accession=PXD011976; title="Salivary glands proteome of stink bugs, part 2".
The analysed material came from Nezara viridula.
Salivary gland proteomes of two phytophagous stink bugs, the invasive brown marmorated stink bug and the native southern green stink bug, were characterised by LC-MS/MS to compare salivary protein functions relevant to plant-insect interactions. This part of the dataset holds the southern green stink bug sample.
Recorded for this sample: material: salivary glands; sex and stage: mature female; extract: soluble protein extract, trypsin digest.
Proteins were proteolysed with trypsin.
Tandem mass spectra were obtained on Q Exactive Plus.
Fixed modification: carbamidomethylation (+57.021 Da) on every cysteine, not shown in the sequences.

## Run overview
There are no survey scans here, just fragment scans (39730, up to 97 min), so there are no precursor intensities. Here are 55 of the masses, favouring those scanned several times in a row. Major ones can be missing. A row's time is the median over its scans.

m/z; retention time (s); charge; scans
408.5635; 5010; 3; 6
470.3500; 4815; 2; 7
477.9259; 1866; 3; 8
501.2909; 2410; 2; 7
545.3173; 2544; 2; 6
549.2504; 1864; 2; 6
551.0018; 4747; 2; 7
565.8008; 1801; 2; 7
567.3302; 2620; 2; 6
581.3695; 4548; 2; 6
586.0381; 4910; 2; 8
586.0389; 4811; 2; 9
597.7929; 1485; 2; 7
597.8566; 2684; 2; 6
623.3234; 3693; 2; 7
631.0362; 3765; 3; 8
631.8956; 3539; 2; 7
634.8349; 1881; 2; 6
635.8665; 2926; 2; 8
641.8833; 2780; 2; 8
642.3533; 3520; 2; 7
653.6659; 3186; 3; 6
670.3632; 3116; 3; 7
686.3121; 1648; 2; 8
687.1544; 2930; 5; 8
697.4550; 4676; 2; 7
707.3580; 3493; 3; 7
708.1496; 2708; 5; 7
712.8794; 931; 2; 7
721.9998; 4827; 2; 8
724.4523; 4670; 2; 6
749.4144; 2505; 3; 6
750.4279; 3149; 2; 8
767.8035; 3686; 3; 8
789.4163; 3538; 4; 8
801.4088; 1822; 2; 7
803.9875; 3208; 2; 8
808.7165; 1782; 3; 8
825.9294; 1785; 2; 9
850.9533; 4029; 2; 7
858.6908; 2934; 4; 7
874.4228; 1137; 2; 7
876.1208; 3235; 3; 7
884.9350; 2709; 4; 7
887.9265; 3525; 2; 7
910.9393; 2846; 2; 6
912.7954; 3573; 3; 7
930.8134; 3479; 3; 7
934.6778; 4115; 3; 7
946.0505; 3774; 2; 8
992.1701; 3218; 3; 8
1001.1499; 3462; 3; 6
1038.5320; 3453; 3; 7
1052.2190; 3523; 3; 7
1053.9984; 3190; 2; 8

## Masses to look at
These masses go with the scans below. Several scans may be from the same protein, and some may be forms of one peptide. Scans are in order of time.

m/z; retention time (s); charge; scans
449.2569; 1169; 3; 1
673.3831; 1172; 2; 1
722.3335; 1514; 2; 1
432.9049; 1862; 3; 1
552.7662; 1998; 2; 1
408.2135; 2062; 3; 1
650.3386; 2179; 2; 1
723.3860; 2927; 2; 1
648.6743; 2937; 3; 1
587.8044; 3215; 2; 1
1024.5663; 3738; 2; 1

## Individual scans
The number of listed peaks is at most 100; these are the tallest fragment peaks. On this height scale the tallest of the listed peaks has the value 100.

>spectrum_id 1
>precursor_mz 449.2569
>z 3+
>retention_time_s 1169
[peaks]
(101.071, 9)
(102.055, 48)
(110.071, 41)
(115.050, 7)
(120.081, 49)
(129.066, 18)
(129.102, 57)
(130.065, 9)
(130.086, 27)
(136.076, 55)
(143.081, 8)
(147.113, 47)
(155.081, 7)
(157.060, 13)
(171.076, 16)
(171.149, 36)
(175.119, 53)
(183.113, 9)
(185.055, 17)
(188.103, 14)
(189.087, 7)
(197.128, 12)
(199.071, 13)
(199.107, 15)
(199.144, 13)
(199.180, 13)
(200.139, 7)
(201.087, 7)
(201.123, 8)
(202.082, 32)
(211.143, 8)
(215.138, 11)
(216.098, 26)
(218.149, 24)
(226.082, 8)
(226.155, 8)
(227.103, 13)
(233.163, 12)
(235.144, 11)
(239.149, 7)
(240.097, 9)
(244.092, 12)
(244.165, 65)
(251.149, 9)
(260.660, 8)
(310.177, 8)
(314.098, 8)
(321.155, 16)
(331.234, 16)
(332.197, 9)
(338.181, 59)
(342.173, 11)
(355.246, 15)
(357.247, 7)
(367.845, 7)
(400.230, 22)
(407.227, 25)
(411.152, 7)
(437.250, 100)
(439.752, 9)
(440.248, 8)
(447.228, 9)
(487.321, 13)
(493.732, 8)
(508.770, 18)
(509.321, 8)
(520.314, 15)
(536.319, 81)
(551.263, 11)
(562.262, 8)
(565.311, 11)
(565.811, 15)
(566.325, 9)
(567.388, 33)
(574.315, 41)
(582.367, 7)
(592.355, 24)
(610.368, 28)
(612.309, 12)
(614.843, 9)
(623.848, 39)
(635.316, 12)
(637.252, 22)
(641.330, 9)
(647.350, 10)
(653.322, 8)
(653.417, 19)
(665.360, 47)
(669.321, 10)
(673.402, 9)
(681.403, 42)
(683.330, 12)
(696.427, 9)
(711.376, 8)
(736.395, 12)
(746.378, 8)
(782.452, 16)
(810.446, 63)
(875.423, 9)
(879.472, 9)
Peptide call: VVRPGTAEVVYR, high
From: RRM domain-containing protein (NEZAVI_LOCUS12971, A0A9P0MU65)
Fragment matches: E immonium at 102.055; Y immonium at 136.076; internal-PG at 155.081; a2 at 171.149; y1 at 175.119; b2 at 199.144; internal-AE at 201.087; y2-NH3 at 321.155; b7-H2O(2+) at 332.197; y2 at 338.181; b3 at 355.246; y3 at 437.250; b5 at 509.321; y4 at 536.319; y10-H2O(2+) at 565.311; y10(2+) at 574.315; b6-H2O at 592.355; b6 at 610.368; y11-H2O(2+) at 614.843; y11(2+) at 623.848; y5-H2O at 647.350; y5 at 665.360; b7 at 681.403; y6 at 736.395; a8 at 782.452; b8 at 810.446

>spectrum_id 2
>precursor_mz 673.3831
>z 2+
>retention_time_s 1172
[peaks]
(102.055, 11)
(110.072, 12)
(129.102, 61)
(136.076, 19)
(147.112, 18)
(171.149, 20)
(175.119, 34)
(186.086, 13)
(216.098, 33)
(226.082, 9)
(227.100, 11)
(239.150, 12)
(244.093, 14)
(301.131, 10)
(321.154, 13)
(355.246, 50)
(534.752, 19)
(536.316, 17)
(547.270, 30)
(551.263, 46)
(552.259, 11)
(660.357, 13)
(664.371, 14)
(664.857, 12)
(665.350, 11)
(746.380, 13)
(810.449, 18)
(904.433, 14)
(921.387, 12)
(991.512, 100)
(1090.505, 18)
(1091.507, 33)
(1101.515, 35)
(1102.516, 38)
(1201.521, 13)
The same neutral mass as scan 1, in a different charge state and at about the same time. The peaks in common include that scan's b3, b8, y1, y4 and y5.
Peptide call: VVRPGTAEVVYR, fairly high
From: RRM domain-containing protein (NEZAVI_LOCUS12971, A0A9P0MU65)
Fragment matches: E immonium at 102.055; Y immonium at 136.076; a2 at 171.149; y1 at 175.119; y2-NH3 at 321.154; b3 at 355.246; y4 at 536.316; precursor-H2O(2+) at 664.371; precursor-NH3(2+) at 664.857; y5 at 665.350; b8 at 810.449; y9 at 991.512

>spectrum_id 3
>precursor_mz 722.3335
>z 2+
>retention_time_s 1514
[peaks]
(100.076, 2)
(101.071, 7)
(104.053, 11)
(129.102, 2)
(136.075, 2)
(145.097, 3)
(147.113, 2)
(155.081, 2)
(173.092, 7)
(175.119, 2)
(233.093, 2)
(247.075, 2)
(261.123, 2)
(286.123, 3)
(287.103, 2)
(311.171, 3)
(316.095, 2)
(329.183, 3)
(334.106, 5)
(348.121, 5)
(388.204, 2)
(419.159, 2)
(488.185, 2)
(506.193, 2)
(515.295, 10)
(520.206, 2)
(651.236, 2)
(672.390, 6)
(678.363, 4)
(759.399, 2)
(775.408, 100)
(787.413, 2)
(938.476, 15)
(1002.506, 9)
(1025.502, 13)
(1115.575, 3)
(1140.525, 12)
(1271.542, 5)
Peptide call: ATMDSYPYPTAAR, high
From: RRM domain-containing protein (NEZAVI_LOCUS12971, A0A9P0MU65)
Fragment matches: M immonium at 104.053; Y immonium at 136.075; a2 at 145.097; b2-H2O at 155.081; b2 at 173.092; y1 at 175.119; internal-TM at 233.093; internal-MD at 247.075; internal-YP at 261.123; b3-H2O at 286.123; internal-MDS-H2O at 316.095; internal-MDS at 334.106; internal-TMD at 348.121; y7(2+) at 388.204; b4 at 419.159; b5-H2O at 488.185; b5 at 506.193; y5 at 515.295; b6-H2O at 651.236; y6 at 678.363; y7 at 775.408; y8 at 938.476; y9 at 1025.502; y10 at 1140.525
Probable second peptide in the scan: LSQLSQDPDVITK/2 at m/z 722.39, with y1 at 147.113; b3 at 329.183; y6 at 672.390; y7 at 787.413; y9 at 1002.506

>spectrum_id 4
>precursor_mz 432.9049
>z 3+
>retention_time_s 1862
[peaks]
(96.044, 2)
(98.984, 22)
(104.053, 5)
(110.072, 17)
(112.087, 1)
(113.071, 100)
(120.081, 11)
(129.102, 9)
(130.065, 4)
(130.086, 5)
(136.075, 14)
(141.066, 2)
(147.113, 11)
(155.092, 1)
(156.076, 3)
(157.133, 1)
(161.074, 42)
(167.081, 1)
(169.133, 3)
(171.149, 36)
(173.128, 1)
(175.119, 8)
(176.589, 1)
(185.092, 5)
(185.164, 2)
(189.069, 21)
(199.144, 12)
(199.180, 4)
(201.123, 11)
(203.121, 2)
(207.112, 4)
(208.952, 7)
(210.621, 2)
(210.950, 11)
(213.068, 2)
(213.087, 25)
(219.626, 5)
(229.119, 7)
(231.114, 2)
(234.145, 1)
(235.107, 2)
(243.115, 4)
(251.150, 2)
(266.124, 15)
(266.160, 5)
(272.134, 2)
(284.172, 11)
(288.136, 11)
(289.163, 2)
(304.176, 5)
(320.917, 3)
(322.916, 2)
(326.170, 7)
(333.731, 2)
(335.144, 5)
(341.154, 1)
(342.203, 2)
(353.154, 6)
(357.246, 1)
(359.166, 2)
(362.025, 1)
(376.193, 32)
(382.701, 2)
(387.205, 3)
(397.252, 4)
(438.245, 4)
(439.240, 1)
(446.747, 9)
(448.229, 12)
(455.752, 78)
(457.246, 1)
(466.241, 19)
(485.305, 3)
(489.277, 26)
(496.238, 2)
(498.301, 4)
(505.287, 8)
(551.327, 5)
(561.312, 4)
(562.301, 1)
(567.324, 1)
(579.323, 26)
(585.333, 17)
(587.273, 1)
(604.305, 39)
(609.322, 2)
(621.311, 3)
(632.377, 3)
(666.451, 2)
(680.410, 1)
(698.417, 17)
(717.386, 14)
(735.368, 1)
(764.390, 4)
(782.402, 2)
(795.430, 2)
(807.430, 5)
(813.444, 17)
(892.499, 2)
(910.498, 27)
Peptide call: GMVVPDISTIHK, high
From: RRM domain-containing protein (NEZAVI_LOCUS12971, A0A9P0MU65)
Fragment matches: M immonium at 104.053; H immonium at 110.072; y1-H2O at 129.102; y1-NH3 at 130.086; y1 at 147.113; a2 at 161.074; b2 at 189.069; y2-H2O at 266.160; y2 at 284.172; b3 at 288.136; internal-PDI at 326.170; b4 at 387.205; y3 at 397.252; y8-H2O(2+) at 446.747; y8(2+) at 455.752; y4 at 498.301; y9(2+) at 505.287; y5-H2O at 567.324; y5 at 585.333; y6-H2O at 680.410; y6 at 698.417; y7-H2O at 795.430; y7 at 813.444; y8 at 910.498

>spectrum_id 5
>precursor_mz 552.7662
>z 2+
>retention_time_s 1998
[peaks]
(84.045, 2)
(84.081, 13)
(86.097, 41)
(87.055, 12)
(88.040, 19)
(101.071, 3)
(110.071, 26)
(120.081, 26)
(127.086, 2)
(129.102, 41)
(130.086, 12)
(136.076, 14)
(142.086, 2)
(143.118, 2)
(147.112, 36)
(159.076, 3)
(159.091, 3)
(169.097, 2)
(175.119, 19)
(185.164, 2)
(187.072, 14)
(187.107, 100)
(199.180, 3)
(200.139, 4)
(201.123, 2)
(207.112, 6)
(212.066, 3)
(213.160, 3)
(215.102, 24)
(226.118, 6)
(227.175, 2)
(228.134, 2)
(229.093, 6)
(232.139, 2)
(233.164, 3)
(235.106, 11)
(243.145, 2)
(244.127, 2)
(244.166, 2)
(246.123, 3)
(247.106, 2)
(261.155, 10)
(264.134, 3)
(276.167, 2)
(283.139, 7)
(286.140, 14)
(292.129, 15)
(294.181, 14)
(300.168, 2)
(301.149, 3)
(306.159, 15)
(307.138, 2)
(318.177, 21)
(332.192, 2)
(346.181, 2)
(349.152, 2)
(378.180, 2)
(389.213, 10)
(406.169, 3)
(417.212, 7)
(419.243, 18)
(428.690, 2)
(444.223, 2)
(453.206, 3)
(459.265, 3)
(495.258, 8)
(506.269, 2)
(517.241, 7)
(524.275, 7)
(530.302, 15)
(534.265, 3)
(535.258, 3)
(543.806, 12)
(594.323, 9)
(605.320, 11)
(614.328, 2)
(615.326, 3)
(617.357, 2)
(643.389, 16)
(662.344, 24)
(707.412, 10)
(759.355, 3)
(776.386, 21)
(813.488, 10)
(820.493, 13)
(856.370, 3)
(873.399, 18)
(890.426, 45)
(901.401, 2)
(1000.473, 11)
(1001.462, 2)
Peptide call: DVNNGWLMR, high
From: Cytochrome b (CTYB, B7S647)
Fragment matches: L/I immonium at 86.097; N immonium at 87.055; a1 at 88.040; W immonium at 159.091; y1 at 175.119; a2 at 187.107; b2 at 215.102; internal-NN at 229.093; internal-WL at 300.168; a3 at 301.149; y2 at 306.159; y3 at 419.243; y4 at 605.320; y5 at 662.344; y6-NH3 at 759.355; y6 at 776.386; y7-NH3 at 873.399; y7 at 890.426
Probable second peptide in the scan: DAVLLVYANK/2 at m/z 553.32, with y1 at 147.112; b2 at 187.072; y2 at 261.155; b3 at 286.140; y3 at 332.192; y4 at 495.258; y5 at 594.323; y6 at 707.412; y7 at 820.493

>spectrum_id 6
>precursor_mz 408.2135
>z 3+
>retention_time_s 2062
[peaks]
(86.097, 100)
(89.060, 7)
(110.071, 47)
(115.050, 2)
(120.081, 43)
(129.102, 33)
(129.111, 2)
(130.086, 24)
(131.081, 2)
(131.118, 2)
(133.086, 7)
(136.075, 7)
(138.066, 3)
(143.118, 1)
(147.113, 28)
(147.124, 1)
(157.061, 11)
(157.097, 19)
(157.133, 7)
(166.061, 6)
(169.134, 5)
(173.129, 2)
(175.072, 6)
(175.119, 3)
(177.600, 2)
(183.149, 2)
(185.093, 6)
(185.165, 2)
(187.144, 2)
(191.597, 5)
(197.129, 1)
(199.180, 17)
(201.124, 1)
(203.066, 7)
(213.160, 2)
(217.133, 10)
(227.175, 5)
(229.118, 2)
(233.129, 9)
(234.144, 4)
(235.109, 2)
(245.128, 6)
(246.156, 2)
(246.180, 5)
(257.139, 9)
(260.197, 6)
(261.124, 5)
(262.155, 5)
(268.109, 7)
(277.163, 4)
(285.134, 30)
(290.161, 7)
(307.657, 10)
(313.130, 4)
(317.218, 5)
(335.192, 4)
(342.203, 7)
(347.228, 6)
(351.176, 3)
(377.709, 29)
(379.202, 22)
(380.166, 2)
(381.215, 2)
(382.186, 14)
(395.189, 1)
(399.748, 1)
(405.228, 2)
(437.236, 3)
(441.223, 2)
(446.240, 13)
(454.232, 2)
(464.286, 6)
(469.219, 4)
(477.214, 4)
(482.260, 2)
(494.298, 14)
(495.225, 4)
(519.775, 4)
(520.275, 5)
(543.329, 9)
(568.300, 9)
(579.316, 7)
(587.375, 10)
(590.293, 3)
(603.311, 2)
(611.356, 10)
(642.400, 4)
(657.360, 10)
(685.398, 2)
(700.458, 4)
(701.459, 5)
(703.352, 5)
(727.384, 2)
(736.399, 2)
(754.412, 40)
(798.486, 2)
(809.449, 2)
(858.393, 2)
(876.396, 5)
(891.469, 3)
Peptide call: SPFHPYFSIK, high
From: Cytochrome b (CTYB, B7S647)
Fragment matches: L/I immonium at 86.097; H immonium at 110.071; F immonium at 120.081; y1-H2O at 129.102; y1-NH3 at 130.086; Y immonium at 136.075; y1 at 147.113; a2 at 157.097; internal-SI-CO at 173.129; b2 at 185.093; internal-SI at 201.124; internal-PF-CO at 217.133; internal-PY-CO at 233.129; internal-FS at 235.109; internal-PF at 245.128; internal-FH-CO at 257.139; y2 at 260.197; internal-PY at 261.124; internal-FH at 285.134; y3 at 347.228; y6(2+) at 377.709; y9(3+) at 379.202; internal-PFH at 382.186; y7-H2O(2+) at 437.236; a4 at 441.223; y7(2+) at 446.240; b4 at 469.219; y4 at 494.298; internal-PYFS at 495.225; y8(2+) at 519.775; y8(2+) 13C at 520.275; y9(2+) at 568.300; y5 at 657.360; y6-H2O at 736.399; y6 at 754.412; b7-H2O at 858.393; b7 at 876.396; y7 at 891.469

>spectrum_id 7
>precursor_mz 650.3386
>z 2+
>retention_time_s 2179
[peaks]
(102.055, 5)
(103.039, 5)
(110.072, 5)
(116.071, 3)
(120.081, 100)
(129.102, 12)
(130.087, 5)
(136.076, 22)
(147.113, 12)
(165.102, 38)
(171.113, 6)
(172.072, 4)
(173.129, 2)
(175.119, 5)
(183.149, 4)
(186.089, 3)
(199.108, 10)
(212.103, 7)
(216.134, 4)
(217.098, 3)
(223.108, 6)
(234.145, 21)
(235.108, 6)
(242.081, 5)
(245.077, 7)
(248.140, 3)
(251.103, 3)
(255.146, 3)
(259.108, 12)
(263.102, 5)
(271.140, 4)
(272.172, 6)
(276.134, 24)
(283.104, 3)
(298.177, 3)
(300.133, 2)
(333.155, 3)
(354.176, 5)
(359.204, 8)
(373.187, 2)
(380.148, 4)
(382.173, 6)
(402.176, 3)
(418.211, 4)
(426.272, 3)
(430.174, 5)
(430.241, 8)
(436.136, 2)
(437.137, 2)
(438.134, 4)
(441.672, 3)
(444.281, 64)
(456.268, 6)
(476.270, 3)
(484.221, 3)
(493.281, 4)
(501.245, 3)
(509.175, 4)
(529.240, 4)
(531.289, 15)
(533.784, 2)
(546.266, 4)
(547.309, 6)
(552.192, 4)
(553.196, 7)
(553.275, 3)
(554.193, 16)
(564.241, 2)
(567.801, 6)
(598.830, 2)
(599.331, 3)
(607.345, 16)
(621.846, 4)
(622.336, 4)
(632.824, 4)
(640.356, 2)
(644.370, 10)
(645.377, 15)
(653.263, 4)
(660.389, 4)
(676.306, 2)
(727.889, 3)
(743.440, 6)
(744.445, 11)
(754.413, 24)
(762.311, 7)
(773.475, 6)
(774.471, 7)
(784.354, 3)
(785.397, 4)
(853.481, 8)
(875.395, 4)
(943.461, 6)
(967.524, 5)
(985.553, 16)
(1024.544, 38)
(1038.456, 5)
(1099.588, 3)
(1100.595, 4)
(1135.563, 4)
Peptide call: FQGNVFYPISK, high
From: Cytochrome b (CTYB, B7S647)
Fragment matches: F immonium at 120.081; y1-H2O at 129.102; y1-NH3 at 130.087; Y immonium at 136.076; y1 at 147.113; internal-GN at 172.072; internal-QG at 186.089; y2-H2O at 216.134; y2 at 234.145; a2 at 248.140; b2-NH3 at 259.108; internal-GNV at 271.140; b2 at 276.134; internal-PIS at 298.177; b3 at 333.155; internal-GNVF at 418.211; y4-H2O at 426.272; b4-NH3 at 430.174; y4 at 444.281; b5-NH3 at 529.240; b5 at 546.266; y10-H2O(2+) at 567.801; y5 at 607.345; b6-NH3 at 676.306; y6 at 754.413; y7 at 853.481; y8 at 967.524; y9 at 1024.544; b10-H2O at 1135.563

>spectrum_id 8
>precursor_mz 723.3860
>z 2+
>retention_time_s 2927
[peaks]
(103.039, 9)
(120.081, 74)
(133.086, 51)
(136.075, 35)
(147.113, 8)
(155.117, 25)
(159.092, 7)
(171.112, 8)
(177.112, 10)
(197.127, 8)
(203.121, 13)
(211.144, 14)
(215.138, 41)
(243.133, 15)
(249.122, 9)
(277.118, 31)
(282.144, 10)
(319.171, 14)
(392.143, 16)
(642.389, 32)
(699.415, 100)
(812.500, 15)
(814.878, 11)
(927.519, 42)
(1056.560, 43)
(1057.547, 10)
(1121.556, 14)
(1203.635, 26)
Peptide call: ELFEDIGPLIGSR, high
From: RRM domain-containing protein (NEZAVI_LOCUS12971, A0A9P0MU65)
Fragment matches: F immonium at 120.081; internal-IG at 171.112; internal-PL at 211.144; a2 at 215.138; b2 at 243.133; internal-FE-CO at 249.122; internal-FE at 277.118; y3 at 319.171; internal-FED at 392.143; y6 at 642.389; y7 at 699.415; y8 at 812.500; y9 at 927.519; y10 at 1056.560; y11 at 1203.635

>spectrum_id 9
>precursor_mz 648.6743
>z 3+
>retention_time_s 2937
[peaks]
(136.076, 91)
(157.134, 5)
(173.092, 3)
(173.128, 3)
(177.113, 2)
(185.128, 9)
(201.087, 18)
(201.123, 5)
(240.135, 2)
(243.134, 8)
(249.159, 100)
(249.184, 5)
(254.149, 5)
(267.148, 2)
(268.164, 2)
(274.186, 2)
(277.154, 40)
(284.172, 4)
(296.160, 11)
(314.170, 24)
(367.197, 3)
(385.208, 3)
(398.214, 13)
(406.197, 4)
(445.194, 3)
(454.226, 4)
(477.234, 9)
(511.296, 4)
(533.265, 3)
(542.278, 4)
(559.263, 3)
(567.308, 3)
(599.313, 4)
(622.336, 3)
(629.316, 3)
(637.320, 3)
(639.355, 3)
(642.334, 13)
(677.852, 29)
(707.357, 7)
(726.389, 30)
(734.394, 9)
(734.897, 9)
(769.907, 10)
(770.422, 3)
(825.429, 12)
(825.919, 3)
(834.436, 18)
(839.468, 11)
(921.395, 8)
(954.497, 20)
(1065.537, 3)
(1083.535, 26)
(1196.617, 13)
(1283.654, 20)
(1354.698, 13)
Peptide call: YLEAIASLEDLSQLNHK, high
From: Ubiquitin-like domain-containing CTD phosphatase 1 (NEZAVI_LOCUS13277, A0A9P0MWF4)
Fragment matches: Y immonium at 136.076; internal-AI-CO at 157.134; internal-EA-CO at 173.092; internal-SL-CO at 173.128; internal-AI at 185.128; internal-EA at 201.087; internal-SL at 201.123; internal-LE at 243.134; a2 at 249.159; y2-NH3 at 267.148; b2 at 277.154; y2 at 284.172; internal-LEA-H2O at 296.160; internal-LEA at 314.170; internal-EAIA at 385.208; y3 at 398.214; b3 at 406.197; internal-SLED at 445.194; b4 at 477.234; y4 at 511.296; y9-H2O(2+) at 533.265; y9(2+) at 542.278; y5-NH3 at 622.336; y5 at 639.355; y11(2+) at 642.334; y12(2+) at 677.852; y6 at 726.389; y13(2+) at 734.394; y13(2+) 13C at 734.897; y14(2+) at 769.907; y15-H2O(2+) at 825.429; y15-NH3(2+) at 825.919; y15(2+) at 834.436; y7 at 839.468; y8 at 954.497; y9-H2O at 1065.537; y9 at 1083.535; y10 at 1196.617; y11 at 1283.654; y12 at 1354.698

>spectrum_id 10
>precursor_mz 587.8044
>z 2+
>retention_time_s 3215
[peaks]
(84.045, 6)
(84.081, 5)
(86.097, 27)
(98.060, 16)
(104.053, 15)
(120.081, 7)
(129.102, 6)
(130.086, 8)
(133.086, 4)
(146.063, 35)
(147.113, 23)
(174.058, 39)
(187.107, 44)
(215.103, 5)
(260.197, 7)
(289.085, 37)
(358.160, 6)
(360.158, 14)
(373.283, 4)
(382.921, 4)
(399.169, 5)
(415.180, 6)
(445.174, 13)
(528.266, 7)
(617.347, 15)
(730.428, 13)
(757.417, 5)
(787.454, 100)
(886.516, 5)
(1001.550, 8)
Peptide call: (+42.01)-MDVGLDELIK, high
From: RRM domain-containing protein (NEZAVI_LOCUS12971, A0A9P0MU65)
Fragment matches: E-H2O immonium at 84.045; K-NH3 immonium at 84.081; L/I immonium at 86.097; M immonium at 104.053; y1-H2O at 129.102; y1-NH3 at 130.086; a1 at 146.063; y1 at 147.113; b1 at 174.058; internal-DV-CO at 187.107; internal-DV at 215.103; y2 at 260.197; b2 at 289.085; internal-LDE at 358.160; a3 at 360.158; y3 at 373.283; internal-GLDE at 415.180; b4 at 445.174; y5 at 617.347; y6 at 730.428; y7 at 787.454; y8 at 886.516; y9 at 1001.550

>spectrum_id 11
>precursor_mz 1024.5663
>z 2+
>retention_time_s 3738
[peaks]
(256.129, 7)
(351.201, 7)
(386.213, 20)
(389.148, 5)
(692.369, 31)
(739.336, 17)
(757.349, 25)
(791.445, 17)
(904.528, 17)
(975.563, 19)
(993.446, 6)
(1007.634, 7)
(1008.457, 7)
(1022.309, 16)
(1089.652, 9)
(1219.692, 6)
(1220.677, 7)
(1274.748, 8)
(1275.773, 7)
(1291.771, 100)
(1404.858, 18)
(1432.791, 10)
Peptide call: SWDPASLPQLEVLLIRPN, low
From: RRM domain-containing protein (NEZAVI_LOCUS12971, A0A9P0MU65), if the peptide is right
Fragment matches: internal-PAS at 256.129; y3 at 386.213; b3 at 389.148; b7-H2O at 739.336; b7 at 757.349; y11-NH3 at 1274.748; y11 at 1291.771; y12 at 1404.858

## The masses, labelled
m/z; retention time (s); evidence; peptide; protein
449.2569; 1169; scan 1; VVRPGTAEVVYR; RRM domain-containing protein (A0A9P0MU65)
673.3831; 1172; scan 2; VVRPGTAEVVYR; RRM domain-containing protein (A0A9P0MU65)
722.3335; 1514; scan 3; ATMDSYPYPTAAR; RRM domain-containing protein (A0A9P0MU65)
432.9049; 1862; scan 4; GMVVPDISTIHK; RRM domain-containing protein (A0A9P0MU65)
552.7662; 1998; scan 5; DVNNGWLMR; CTYB
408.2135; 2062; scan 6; SPFHPYFSIK; CTYB
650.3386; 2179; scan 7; FQGNVFYPISK; CTYB
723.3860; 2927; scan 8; ELFEDIGPLIGSR; RRM domain-containing protein (A0A9P0MU65)
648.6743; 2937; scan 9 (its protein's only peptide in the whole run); YLEAIASLEDLSQLNHK; Ubiquitin-like domain-containing CTD phosphatase 1 (A0A9P0MWF4) (rests on one peptide)
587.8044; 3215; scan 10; (+42.01)-MDVGLDELIK; RRM domain-containing protein (A0A9P0MU65)
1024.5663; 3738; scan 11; SWDPASLPQLEVLLIRPN (uncertain); RRM domain-containing protein (A0A9P0MU65), if the peptide is right

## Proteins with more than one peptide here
- Scans 1, 2, 3, 4, 8 and 10: 5 peptides of RRM domain-containing protein (NEZAVI_LOCUS12971, A0A9P0MU65). These scans cover residues 1-10, 119-131, 234-258 and 300-311 of its 316 residues. Scan 11 may belong here too.
- Scans 5, 6 and 7: 3 peptides of Cytochrome b (CTYB, B7S647). These scans cover residues 73-81, 219-228 and 313-323 of its 378 residues.